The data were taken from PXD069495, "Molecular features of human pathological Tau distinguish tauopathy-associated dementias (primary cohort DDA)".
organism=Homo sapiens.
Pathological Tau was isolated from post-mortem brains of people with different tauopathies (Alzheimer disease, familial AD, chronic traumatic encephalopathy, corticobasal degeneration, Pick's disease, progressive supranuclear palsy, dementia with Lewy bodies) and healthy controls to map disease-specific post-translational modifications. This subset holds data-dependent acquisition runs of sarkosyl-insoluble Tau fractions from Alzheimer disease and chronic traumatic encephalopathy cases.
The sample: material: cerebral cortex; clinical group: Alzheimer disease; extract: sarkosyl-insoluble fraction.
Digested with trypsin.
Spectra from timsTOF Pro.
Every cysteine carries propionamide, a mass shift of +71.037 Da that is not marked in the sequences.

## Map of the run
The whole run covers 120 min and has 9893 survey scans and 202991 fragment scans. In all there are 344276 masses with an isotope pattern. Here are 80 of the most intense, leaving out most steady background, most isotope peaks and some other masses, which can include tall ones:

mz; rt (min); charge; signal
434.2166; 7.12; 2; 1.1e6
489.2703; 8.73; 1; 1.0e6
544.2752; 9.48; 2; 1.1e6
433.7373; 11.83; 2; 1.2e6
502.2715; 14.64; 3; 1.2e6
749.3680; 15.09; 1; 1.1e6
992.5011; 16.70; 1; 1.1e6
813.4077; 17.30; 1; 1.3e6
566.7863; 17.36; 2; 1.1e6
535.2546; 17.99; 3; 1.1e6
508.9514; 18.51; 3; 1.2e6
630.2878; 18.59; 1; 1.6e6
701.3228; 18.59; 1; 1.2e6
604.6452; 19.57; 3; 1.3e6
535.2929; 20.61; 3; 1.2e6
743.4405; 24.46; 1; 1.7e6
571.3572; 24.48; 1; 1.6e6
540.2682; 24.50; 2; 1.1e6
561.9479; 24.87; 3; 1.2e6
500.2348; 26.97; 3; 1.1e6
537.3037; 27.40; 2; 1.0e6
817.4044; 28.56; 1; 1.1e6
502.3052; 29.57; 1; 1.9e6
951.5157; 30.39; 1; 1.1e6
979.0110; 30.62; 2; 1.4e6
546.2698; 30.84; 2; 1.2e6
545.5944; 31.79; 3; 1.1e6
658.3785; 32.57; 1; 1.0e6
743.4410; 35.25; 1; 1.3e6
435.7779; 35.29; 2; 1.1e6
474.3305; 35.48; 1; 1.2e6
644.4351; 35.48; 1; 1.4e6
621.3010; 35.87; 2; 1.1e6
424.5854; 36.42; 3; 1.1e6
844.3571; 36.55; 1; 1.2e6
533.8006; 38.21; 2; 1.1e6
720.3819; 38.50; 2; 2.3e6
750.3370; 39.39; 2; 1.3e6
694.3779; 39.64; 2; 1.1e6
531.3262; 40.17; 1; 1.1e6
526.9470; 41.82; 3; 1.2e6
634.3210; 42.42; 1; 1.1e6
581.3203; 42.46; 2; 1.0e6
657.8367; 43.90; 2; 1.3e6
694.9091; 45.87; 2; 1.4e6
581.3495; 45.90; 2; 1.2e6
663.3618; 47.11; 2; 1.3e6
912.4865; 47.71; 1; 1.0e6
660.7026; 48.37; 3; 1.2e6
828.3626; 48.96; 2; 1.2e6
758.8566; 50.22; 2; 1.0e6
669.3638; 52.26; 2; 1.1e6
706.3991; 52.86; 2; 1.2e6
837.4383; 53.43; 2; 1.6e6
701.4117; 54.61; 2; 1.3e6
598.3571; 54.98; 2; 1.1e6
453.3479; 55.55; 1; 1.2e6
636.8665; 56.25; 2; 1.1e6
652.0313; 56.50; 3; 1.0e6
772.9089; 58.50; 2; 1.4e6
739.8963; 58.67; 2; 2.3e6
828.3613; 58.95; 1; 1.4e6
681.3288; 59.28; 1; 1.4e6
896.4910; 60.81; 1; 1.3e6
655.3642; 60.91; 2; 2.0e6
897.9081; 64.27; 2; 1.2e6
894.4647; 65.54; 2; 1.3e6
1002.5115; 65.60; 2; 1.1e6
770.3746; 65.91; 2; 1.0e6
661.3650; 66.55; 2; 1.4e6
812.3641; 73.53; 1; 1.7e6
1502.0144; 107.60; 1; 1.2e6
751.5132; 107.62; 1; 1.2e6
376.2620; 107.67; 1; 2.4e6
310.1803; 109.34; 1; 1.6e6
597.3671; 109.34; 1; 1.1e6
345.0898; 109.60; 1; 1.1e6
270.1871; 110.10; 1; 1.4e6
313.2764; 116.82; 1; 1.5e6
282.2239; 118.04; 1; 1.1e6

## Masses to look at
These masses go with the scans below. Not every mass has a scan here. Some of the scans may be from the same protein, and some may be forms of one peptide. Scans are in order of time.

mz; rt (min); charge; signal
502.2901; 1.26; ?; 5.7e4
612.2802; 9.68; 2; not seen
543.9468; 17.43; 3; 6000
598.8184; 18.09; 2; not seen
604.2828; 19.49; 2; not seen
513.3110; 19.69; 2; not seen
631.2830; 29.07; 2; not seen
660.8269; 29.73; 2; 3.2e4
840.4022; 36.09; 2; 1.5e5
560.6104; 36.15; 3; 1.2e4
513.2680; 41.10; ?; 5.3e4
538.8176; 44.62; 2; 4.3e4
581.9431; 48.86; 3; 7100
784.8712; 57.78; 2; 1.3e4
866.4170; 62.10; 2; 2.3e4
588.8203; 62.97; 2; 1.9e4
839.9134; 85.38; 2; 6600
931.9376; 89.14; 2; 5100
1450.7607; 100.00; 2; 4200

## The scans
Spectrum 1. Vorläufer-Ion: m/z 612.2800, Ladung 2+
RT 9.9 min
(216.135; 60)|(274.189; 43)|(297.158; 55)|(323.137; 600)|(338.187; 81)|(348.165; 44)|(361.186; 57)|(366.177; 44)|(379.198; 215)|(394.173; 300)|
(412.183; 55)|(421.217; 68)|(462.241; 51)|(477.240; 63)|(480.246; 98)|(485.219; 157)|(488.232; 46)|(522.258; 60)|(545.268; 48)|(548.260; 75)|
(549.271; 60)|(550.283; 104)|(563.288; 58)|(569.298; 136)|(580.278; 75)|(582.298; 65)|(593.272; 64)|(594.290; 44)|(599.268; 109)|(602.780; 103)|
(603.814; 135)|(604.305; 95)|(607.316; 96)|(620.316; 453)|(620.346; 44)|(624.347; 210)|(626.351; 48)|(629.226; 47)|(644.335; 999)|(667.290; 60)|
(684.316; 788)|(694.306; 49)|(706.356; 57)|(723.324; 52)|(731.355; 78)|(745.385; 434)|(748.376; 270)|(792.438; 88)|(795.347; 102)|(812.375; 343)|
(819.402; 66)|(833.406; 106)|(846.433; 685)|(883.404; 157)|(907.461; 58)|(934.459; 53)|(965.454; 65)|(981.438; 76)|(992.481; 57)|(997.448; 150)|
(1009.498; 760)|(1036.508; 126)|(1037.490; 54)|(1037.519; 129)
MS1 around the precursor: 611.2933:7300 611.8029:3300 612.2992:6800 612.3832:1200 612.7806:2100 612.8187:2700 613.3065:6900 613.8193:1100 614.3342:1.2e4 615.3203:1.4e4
Annotation:
mz,ion
323.137,b3-H2O
338.187,y2
394.173,b4-H2O
412.183,b4
421.217,y3-CH4SO
485.219,y3
580.278,precursor-CH4SO++
593.272,b6-H2O
620.316,y5-CH4SO
667.290,y5-NH3
684.316,y5
748.376,y6-CH4SO
795.347,y6-NH3
812.375,y6
883.404,y7
997.448,y8
Candidates:
  EPNAQAQM[Oxidation]YR (99%)
From: AP-2 complex subunit alpha-1 (AP2A1, O95782)

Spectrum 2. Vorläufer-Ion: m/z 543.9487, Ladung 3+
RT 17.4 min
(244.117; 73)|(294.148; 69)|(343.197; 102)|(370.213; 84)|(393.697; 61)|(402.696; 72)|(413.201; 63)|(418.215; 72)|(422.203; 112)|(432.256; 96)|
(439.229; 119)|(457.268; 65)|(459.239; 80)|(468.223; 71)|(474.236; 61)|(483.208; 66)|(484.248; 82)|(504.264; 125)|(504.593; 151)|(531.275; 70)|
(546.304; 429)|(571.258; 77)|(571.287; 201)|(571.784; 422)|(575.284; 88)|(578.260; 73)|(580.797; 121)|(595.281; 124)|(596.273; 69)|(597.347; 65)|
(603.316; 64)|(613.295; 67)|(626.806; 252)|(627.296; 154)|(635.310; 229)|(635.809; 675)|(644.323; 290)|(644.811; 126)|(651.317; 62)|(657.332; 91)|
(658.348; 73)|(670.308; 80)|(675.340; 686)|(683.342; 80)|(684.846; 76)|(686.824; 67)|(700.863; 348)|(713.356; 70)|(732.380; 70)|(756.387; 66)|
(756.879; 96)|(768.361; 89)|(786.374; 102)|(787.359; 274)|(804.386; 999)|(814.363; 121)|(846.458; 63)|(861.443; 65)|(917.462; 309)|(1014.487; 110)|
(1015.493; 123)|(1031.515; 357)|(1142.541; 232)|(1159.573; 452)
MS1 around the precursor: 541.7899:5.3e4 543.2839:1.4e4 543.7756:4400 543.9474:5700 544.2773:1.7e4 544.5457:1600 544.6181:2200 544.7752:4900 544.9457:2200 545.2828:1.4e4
Annotation:
mz,ion
343.197,b3
393.697,y6-H2O++
402.696,y6++
432.256,y3
459.239,y7++
484.248,internal-LQQN
546.304,y4
571.287,y9-H2O++
571.784,y9-NH3++
635.310,y10-H2O++
635.809,y10-NH3++
644.323,y10++
657.332,y5-H2O
675.340,y5
700.863,y11++
713.356,b6
756.387,y12-NH3++
786.374,y6-H2O
787.359,y6-NH3
804.386,y6
917.462,y7
1014.487,y8-NH3
1015.493,y8-NH3 isotope
1031.515,y8
1142.541,y9-NH3
1159.573,y9
Candidates:
  TQLQQNIEENKER (99%)
From: Neurabin-1 (PPP1R9A, Q9ULJ8)

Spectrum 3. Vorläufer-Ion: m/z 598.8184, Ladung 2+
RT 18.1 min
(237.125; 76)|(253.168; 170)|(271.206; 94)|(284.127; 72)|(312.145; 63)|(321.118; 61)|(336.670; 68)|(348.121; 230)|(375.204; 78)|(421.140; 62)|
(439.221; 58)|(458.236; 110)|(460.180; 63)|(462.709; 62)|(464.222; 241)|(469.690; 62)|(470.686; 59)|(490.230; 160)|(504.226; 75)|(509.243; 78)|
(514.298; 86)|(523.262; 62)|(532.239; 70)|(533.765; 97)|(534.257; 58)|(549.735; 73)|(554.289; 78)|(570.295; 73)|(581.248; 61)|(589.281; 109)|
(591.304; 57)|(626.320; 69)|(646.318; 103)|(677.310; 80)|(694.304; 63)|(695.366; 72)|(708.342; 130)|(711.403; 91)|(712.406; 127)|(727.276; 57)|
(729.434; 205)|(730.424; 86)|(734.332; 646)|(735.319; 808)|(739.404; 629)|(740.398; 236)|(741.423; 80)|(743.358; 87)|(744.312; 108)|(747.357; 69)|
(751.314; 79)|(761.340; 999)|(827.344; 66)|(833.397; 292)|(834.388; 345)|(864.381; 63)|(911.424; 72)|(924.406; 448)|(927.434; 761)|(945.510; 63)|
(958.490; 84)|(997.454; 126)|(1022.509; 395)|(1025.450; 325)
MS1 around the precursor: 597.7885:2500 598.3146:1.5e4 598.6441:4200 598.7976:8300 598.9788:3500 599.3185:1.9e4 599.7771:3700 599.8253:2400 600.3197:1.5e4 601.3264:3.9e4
Annotation:
mz,ion
253.168,b2-NH3
284.127,internal-PAD
458.236,y4
464.222,y9++
533.765,y10-NH3++
589.281,y5
743.358,y7
927.434,y9
1022.509,b10
Candidates:
  LRPSGPMPADR (99%)
From: Neural cell adhesion molecule L1 (L1CAM, P32004)

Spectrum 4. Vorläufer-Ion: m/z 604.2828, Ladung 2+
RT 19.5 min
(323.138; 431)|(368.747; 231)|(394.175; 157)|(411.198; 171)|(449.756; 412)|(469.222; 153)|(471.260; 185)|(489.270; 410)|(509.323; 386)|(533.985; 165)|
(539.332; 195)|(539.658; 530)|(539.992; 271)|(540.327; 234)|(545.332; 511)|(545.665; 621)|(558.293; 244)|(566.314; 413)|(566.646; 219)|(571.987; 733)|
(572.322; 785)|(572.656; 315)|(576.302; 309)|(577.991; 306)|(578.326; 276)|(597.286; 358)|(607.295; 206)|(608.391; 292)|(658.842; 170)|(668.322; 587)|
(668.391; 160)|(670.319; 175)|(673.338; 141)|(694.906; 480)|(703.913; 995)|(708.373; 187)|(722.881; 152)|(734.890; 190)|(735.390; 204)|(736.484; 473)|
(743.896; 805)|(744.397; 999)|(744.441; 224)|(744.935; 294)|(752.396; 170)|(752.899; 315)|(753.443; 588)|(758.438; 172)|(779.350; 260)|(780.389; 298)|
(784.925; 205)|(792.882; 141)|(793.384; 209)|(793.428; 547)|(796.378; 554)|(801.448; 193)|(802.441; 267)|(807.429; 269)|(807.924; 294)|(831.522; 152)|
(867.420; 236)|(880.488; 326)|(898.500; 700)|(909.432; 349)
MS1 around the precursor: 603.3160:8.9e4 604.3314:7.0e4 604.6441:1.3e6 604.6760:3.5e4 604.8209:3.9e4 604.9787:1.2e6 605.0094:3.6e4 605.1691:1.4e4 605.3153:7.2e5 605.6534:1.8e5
Compared with scan 1, this peptide measures about 15.99 Da lighter. Shifted by that mass: scan 1's y3 to 469.222, y5 to 668.322, y6 to 796.378, y7 to 867.420.
Annotation:
mz,ion
323.138,b3-H2O
394.175,b4-H2O
469.222,y3
597.286,y4
668.322,y5
779.350,y6-NH3
796.378,y6
867.420,y7
Candidates:
  EPNAQAQMYR (90%)
From: AP-2 complex subunit alpha-1 (AP2A1, O95782)

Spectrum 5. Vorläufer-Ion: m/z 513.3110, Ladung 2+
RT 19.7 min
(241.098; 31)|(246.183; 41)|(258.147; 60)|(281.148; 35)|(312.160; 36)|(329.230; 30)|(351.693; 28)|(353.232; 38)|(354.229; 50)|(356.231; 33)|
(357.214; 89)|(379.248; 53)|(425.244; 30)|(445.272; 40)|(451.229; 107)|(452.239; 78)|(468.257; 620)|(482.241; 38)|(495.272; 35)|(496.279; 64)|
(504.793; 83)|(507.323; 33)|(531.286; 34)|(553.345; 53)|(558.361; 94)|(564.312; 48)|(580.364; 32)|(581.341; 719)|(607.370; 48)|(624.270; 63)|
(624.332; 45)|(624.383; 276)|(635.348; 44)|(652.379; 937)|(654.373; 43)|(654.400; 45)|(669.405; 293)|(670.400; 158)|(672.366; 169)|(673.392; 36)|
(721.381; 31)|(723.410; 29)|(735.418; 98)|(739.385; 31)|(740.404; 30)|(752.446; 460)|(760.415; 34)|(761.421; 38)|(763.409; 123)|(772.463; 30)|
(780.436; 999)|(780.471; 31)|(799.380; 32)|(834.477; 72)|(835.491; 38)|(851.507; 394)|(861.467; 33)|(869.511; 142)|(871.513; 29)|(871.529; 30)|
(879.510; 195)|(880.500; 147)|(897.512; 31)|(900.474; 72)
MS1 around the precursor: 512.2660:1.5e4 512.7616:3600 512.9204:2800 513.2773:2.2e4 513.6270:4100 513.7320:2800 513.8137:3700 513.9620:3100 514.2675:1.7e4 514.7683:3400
Annotation:
mz,ion
246.183,y2
353.232,b3
356.231,y3-H2O
357.214,y3-NH3
445.272,y4
451.229,b4-NH3
468.257,b4
496.279,internal-PVDLA
504.793,precursor-NH3++
553.345,a5
558.361,y5
564.312,b5-NH3
581.341,b5
624.332,internal-PVDLAQ
624.383,a6
635.348,b6-NH3
652.379,b6
673.392,y6
752.446,a7
763.409,b7-NH3
772.463,y7
780.436,b7
851.507,y8-H2O
869.511,y8
879.510,b8
Candidates:
  RPVDLAQVK (99%)
From: Neural cell adhesion molecule L1 (L1CAM, P32004)

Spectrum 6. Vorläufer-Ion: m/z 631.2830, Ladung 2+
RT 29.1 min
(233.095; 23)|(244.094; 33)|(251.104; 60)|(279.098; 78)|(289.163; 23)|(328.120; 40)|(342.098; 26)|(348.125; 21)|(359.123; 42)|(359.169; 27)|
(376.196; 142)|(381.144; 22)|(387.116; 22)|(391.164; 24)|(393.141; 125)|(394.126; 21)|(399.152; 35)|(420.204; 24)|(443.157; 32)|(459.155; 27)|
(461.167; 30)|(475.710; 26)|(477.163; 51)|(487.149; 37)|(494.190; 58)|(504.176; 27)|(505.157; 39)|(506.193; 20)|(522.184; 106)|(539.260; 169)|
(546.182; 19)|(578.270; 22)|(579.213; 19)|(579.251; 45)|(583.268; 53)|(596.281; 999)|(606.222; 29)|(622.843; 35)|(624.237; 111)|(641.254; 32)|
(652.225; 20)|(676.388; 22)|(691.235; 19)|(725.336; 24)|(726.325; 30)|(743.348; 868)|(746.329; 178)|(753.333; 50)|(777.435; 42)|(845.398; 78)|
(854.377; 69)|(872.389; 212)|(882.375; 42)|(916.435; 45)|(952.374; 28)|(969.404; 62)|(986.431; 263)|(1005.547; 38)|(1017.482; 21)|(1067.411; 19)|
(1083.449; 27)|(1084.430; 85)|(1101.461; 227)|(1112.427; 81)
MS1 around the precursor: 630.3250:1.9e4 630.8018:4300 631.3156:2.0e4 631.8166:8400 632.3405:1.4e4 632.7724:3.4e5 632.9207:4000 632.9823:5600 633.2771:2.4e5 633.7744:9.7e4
Annotation:
mz,ion
399.152,b4-H2O
420.204,y3
583.268,y4
746.329,y5
845.398,y6
916.435,y7
1017.482,y8
Candidates:
  EDTAVYYCAR (90%)
From: Immunoglobulin gamma-1 heavy chain (P0DOX5) (or a close relative)

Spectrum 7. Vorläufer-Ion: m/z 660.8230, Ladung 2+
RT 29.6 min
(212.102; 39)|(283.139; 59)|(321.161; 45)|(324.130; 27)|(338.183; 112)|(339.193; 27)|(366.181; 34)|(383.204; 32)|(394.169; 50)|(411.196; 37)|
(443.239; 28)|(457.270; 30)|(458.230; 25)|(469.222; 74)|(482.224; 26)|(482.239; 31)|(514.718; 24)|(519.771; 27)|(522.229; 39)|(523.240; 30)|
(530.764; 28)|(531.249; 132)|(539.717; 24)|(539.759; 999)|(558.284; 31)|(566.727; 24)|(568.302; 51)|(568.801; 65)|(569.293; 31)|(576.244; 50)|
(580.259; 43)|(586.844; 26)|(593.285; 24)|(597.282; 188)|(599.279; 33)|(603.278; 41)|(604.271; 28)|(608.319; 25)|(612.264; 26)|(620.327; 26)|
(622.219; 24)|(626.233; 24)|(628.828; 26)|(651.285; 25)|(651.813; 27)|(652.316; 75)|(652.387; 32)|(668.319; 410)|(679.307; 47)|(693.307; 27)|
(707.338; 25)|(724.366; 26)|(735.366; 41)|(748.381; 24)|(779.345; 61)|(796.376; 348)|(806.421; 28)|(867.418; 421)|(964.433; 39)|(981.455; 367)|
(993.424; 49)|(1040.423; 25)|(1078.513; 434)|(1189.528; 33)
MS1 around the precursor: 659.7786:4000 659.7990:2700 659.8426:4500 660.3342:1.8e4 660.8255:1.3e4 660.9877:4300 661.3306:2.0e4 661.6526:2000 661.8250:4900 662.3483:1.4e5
Compared with scan 4, the neutral mass is about 113.08 Da heavier. The peaks in common include that scan's y3, y4, y5, y6 and y7.
Annotation:
mz,ion
212.102,internal-PN
283.139,internal-PNA
321.161,y2-NH3
338.183,y2
411.196,internal-PNAQ
469.222,y3
482.239,internal-PNAQA
531.249,y9-NH3++
539.759,y9++
580.259,y4-NH3
597.282,y4
651.285,y5-NH3
651.813,precursor-H2O++
652.316,precursor-NH3++
668.319,y5
707.338,b7-NH3
724.366,b7
779.345,y6-NH3
796.376,y6
867.418,y7
964.433,y8-NH3
981.455,y8
1078.513,y9
1189.528,y10-H2O
Candidates:
  LEPNAQAQMYR (99%)
From: AP-2 complex subunit alpha-1 (AP2A1, O95782)

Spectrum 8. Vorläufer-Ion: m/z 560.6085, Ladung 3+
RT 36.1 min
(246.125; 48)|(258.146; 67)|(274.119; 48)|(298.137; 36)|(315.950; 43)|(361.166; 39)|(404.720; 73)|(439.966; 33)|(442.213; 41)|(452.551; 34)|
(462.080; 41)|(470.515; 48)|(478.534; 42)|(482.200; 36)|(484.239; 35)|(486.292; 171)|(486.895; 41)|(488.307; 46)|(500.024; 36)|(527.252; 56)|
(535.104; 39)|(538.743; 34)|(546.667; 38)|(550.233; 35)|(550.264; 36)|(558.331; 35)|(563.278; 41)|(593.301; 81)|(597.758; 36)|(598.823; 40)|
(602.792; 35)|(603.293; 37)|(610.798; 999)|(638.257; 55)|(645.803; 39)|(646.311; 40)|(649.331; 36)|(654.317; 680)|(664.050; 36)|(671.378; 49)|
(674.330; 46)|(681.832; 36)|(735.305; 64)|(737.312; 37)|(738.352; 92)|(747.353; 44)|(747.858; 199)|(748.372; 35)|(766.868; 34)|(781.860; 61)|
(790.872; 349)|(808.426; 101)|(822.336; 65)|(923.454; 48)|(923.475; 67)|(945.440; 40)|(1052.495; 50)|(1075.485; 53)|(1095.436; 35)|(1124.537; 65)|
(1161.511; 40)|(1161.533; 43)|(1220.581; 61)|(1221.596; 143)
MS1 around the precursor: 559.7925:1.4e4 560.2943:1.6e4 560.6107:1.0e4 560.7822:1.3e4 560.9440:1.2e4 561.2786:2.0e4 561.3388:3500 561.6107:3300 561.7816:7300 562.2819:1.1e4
Annotation:
mz,ion
246.125,internal-SW-CO
258.146,y2-H2O
274.119,internal-SW
298.137,internal-PAE
404.720,y7++
442.213,b4-H2O
486.292,y4
597.758,b11++
610.798,y11++
645.803,y12-NH3++
646.311,y12-NH3++ isotope
654.317,y12++
671.378,y6
738.352,y13-H2O++
747.353,y13++
781.860,y14-H2O++
790.872,y14++
808.426,y7
923.454,y8
1052.495,y9
1220.581,y11
Candidates:
  VSWSPAEDHNAPIEK (99%)
From: Neural cell adhesion molecule L1 (L1CAM, P32004)

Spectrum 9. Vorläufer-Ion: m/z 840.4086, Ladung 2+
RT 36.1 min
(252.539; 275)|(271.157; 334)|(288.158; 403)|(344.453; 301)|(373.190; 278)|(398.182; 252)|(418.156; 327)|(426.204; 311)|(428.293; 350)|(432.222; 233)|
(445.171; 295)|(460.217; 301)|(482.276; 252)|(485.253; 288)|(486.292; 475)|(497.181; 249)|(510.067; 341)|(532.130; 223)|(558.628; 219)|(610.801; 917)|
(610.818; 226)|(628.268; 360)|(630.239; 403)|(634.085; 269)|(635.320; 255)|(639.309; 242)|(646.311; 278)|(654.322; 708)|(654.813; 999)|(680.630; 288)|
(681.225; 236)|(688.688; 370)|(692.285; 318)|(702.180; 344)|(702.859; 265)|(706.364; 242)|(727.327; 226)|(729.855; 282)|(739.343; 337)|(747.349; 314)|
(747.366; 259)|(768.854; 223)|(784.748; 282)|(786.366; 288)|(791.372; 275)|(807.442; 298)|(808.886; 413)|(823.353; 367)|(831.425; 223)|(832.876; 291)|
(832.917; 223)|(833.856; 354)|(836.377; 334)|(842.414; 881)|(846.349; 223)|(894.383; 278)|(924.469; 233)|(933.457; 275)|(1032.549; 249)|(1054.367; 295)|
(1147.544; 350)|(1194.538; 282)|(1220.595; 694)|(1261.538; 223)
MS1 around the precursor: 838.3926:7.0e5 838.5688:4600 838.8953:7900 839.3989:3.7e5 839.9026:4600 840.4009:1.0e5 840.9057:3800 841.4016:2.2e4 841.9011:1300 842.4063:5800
The same neutral mass as scan 8, at another charge and at about the same time. The peaks in common include that scan's y4, y11, y11++, y12++ and y13++.
Annotation:
mz,ion
373.190,b3
432.222,a4
460.217,b4
486.292,y4
610.801,y11++
654.322,y12++
739.343,b7-H2O
747.349,y13++
1194.538,b11
1220.595,y11
Candidates:
  VSWSPAEDHNAPIEK (90%)
From: Neural cell adhesion molecule L1 (L1CAM, P32004)

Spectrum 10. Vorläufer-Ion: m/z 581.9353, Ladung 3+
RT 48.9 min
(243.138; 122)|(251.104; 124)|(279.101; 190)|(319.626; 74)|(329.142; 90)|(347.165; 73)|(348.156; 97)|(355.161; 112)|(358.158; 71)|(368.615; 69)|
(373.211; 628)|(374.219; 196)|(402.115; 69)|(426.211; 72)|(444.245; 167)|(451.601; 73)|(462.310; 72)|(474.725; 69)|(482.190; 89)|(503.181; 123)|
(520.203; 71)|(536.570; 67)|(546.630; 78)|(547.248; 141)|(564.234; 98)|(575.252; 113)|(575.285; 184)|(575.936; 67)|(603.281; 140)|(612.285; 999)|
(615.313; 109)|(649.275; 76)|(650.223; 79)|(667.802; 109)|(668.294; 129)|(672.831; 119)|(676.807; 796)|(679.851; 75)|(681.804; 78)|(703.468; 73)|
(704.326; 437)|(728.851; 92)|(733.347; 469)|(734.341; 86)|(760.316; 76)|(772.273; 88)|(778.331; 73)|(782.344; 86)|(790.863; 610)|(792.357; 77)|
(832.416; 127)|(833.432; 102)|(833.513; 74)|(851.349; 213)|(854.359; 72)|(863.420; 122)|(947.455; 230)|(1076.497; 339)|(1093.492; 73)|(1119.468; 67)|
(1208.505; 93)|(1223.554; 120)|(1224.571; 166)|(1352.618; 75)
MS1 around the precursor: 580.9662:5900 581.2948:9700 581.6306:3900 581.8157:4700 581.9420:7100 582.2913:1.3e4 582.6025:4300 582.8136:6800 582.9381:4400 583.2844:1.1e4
Annotation:
mz,ion
251.104,a2
279.101,b2
373.211,y3
444.245,y4
575.285,y5
575.936,precursor-H2O+++
603.281,y10-H2O++
612.285,y10++
667.802,y11-H2O++
668.294,b5
676.807,y11++
704.326,y6
733.347,y12++
782.344,y13-NH3++
790.863,y13++
832.416,y7
947.455,y8
1076.497,y9
1223.554,y10
1352.618,y11
Candidates:
  YDIEFEDKEMAPEK (99%)
From: Neural cell adhesion molecule L1 (L1CAM, P32004)

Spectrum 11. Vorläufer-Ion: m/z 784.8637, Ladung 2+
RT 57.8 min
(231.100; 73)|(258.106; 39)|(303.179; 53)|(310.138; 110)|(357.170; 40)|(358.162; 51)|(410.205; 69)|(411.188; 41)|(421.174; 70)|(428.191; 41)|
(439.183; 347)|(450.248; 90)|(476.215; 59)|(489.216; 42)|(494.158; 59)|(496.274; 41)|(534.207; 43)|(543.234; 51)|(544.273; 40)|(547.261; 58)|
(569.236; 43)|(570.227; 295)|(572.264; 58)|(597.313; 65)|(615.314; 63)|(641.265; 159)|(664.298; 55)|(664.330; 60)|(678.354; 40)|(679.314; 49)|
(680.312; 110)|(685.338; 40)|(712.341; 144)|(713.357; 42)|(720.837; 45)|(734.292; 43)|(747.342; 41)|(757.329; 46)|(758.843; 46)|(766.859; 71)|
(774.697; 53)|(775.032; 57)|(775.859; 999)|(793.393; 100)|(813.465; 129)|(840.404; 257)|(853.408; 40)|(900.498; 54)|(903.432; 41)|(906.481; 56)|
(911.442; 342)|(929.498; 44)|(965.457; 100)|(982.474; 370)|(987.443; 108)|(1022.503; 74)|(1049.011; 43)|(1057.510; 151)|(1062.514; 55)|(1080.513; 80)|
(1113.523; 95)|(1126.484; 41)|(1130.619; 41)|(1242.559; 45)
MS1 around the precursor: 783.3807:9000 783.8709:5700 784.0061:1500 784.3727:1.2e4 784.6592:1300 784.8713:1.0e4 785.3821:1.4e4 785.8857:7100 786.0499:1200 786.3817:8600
Annotation:
mz,ion
231.100,internal-TE
303.179,y2
310.138,b3-NH3
439.183,b4-NH3
450.248,y3
569.236,b5-H2O
570.227,b5-NH3
597.313,y4
641.265,b6-NH3
712.341,y5
720.837,y12++
775.859,precursor-H2O++
840.404,y6
911.442,y7
965.457,y8-NH3
982.474,y8
1113.523,y9
1242.559,y10
Candidates:
  QPTEMAAQDFFQR (99%)
From: AP-2 complex subunit alpha-1 (AP2A1, O95782)

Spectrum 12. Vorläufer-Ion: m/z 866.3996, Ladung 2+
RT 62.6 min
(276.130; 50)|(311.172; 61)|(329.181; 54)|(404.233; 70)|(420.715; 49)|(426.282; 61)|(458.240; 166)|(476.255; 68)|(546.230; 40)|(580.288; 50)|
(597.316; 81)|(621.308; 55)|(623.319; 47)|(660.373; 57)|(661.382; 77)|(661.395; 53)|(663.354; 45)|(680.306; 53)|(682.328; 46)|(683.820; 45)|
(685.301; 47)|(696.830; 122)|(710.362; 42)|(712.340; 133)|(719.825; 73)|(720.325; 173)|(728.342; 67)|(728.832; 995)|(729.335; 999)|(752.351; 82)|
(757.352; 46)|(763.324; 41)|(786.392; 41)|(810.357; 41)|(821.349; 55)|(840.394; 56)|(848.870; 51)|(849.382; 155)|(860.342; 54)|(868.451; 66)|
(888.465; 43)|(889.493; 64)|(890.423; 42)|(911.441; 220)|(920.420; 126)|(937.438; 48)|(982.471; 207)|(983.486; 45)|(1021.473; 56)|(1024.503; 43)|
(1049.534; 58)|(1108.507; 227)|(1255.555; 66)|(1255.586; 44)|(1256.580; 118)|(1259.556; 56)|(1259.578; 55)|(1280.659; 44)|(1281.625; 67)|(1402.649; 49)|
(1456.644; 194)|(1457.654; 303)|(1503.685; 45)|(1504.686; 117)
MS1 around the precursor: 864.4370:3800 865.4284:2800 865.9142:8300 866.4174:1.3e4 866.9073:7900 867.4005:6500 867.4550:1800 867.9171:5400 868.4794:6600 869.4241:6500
Against scan 11, this peptide measures about 163.07 Da heavier. Shared peaks include that scan's y4, y5, y6, y7 and y8.
Annotation:
mz,ion
276.130,b2
580.288,y4-NH3
597.316,y4
680.306,y11++
696.830,y12-CH4SO++
712.340,y5
719.825,y12-H2O++
720.325,y12-NH3++
728.832,y12++
729.335,y12++ isotope
757.352,b7-CH4SO
821.349,b7
840.394,y6
911.441,y7
982.471,y8
1456.644,y12
1457.654,y12 isotope
Candidates:
  FQPTEM[Oxidation]AAQDFFQR (95%)
From: AP-2 complex subunit alpha-1 (AP2A1, O95782)

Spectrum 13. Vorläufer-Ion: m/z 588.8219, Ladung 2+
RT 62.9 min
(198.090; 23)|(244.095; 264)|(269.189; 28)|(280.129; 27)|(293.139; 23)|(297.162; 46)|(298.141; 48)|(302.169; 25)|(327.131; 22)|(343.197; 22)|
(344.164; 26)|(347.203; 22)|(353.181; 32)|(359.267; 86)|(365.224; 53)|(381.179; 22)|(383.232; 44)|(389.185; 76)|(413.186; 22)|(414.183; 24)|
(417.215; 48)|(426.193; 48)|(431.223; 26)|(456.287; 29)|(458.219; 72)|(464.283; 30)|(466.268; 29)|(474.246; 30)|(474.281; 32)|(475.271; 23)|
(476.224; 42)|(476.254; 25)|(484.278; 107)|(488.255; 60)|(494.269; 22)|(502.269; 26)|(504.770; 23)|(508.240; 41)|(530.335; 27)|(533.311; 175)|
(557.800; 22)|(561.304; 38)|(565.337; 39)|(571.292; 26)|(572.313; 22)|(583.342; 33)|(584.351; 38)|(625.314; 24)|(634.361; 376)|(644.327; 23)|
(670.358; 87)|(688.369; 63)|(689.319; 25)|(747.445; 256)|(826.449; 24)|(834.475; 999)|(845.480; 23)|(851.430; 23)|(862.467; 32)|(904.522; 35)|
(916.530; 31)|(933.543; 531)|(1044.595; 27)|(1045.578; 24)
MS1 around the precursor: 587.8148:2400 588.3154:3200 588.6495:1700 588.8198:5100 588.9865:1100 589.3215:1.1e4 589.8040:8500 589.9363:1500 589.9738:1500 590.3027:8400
Annotation:
mz,ion
244.095,b2
302.169,internal-SLT
359.267,y3
365.224,y6-H2O++
389.185,internal-LTC
488.255,internal-TCLV
502.269,internal-LTCL
533.311,y4
634.361,y5
644.327,b6
747.445,y6
834.475,y7
916.530,y8-NH3
933.543,y8
Candidates:
  N[Deamidated]QVSLTCLVK (65%)
  NQ[Deamidated]VSLTCLVK (35%)
Too few site-determining ions to place the modification firmly.
From: Immunoglobulin gamma-1 heavy chain (P0DOX5) (or a close relative)

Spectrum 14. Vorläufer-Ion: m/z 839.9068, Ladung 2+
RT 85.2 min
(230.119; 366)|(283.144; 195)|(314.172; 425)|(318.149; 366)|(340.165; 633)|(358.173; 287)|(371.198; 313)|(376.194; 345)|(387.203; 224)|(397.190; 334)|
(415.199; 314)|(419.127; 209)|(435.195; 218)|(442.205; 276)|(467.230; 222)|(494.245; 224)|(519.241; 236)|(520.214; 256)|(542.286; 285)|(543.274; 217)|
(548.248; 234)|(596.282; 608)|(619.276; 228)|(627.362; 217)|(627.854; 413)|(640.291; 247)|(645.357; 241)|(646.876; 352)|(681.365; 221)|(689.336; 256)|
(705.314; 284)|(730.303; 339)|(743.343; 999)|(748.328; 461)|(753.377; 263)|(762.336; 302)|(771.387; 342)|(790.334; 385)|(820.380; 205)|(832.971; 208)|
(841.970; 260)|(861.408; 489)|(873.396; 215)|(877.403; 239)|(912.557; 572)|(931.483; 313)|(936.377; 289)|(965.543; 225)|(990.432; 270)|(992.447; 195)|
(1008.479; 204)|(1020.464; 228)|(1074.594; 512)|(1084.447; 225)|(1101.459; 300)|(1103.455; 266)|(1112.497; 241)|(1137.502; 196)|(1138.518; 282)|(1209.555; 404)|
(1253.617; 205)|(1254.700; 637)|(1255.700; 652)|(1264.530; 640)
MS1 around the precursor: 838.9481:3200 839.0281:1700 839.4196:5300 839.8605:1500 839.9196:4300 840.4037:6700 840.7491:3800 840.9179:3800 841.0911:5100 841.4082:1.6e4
Annotation:
mz,ion
340.165,y3-H2O
358.173,y3
415.199,b4-H2O
542.286,y5
548.248,b5
619.276,b6
730.303,b7-H2O
748.328,b7
861.408,b8
931.483,y8
990.432,b9
1137.502,b10
Candidates:
  VTTMDAELEFAIQPN (99%)
From: Moesin (MSN, P26038) (or a close relative)

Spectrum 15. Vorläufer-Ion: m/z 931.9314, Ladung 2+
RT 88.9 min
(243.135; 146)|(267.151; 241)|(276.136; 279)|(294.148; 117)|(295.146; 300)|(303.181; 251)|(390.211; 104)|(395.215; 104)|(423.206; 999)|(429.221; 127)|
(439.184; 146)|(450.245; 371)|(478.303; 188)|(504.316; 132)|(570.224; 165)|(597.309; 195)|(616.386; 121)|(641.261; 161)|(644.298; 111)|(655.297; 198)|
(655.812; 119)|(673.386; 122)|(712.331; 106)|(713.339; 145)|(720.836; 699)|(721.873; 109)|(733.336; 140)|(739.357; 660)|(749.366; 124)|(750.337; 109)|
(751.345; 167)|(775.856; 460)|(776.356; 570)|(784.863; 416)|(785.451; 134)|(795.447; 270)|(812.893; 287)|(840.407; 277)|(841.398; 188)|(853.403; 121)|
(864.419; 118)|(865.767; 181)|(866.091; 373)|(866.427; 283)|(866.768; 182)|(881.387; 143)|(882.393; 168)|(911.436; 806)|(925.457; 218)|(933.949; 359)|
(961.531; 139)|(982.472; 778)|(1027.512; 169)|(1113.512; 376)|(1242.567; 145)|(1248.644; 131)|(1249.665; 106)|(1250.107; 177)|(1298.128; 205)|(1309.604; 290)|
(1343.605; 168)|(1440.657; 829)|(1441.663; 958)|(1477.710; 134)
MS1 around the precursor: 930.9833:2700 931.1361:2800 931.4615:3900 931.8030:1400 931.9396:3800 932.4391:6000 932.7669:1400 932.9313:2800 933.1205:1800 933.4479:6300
Against scan 11, this peptide measures about 294.14 Da heavier. Shared peaks include that scan's y4, y5, y6, y7, y8, y9, y10 and y12++.
Annotation:
mz,ion
267.151,a2
276.136,internal-FQ
295.146,b2
303.181,y2
395.215,a3
423.206,b3
450.245,y3
597.309,y4
712.331,y5
720.836,y12++
750.337,b6
775.856,y13-H2O++
776.356,y13-NH3++
784.863,y13++
840.407,y6
881.387,b7
911.436,y7
982.472,y8
1113.512,y9
1242.567,y10
1343.605,y11
1440.657,y12
1441.663,y12 isotope
Candidates:
  FFQPTEMAAQDFFQR (99%)
From: AP-2 complex subunit alpha-1 (AP2A1, O95782)

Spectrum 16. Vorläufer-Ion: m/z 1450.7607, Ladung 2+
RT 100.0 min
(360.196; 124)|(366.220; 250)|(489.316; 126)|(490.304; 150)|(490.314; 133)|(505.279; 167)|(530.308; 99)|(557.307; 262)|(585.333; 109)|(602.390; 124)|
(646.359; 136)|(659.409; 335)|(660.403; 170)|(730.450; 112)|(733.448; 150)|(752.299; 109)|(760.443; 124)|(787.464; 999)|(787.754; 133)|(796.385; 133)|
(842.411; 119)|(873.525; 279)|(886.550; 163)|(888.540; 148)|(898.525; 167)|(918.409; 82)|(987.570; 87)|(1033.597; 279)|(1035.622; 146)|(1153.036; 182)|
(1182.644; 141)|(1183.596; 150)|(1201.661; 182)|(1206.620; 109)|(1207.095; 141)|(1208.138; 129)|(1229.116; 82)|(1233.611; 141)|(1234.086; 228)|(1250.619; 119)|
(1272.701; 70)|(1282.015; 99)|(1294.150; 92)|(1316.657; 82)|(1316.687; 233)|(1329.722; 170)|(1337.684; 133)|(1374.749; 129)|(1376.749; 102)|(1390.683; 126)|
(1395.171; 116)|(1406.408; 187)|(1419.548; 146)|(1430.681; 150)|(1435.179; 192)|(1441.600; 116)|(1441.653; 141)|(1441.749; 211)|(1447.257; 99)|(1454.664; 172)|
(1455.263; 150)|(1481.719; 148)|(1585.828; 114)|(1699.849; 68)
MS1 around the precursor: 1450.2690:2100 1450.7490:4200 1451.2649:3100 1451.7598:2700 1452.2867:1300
Annotation:
mz,ion
557.307,b6-H2O
602.390,y5
646.359,b7
659.409,y6
730.450,y7
787.464,y8
842.411,y16-NH3++
886.550,y9
987.570,b10
1033.597,y10
1182.644,b12-H2O
1207.095,y23++
1337.684,y26++
1374.749,y13
1441.749,precursor-H2O++
1585.828,y15
Candidates:
  LLGFGSALLDNVDPNPEN[Deamidated]FVGAGIIQTK (75%)
  LLGFGSALLDN[Deamidated]VDPNPENFVGAGIIQTK (10%)
Too few site-determining ions to place the modification firmly.
From: AP-2 complex subunit alpha-1 (AP2A1, O95782)

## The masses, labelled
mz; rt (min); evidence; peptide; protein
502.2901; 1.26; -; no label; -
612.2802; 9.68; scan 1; EPNAQAQM[Oxidation]YR; AP2A1
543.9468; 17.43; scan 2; TQLQQNIEENKER; PPP1R9A
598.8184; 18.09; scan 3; LRPSGPMPADR; L1CAM
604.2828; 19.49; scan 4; EPNAQAQMYR; AP2A1
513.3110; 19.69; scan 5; RPVDLAQVK; L1CAM
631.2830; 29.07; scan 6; EDTAVYYCAR; Immunoglobulin gamma-1 heavy chain (P0DOX5) (or a close relative)
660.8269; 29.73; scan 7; LEPNAQAQMYR; AP2A1
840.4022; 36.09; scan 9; VSWSPAEDHNAPIEK; L1CAM
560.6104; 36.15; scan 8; VSWSPAEDHNAPIEK; L1CAM
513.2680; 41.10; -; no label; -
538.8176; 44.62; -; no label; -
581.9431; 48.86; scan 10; YDIEFEDKEMAPEK; L1CAM
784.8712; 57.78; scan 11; QPTEMAAQDFFQR; AP2A1
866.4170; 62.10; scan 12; FQPTEM[Oxidation]AAQDFFQR; AP2A1
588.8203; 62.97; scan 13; N[Deamidated]QVSLTCLVK (site uncertain); Immunoglobulin gamma-1 heavy chain (P0DOX5) (or a close relative)
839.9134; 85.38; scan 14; VTTMDAELEFAIQPN; MSN (or a close relative)
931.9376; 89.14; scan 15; FFQPTEMAAQDFFQR; AP2A1
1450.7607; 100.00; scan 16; LLGFGSALLDNVDPNPEN[Deamidated]FVGAGIIQTK (site uncertain); AP2A1

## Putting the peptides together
- Scans 1, 4, 7, 11, 12, 15 and 16: 6 peptides of AP-2 complex subunit alpha-1 (AP2A1, O95782). These scans cover residues 864-878, 908-935 and 945-955 of its 977 residues.
- Scans 3, 5, 8, 9 and 10: 4 peptides of Neural cell adhesion molecule L1 (L1CAM, P32004). These scans cover residues 277-287, 633-661 and 834-842 of its 1257 residues.
- Scans 6 and 13: 2 peptides of Immunoglobulin gamma-1 heavy chain (P0DOX5). These scans cover residues 89-98 and 363-372 of its 449 residues. Each could also come from a close relative.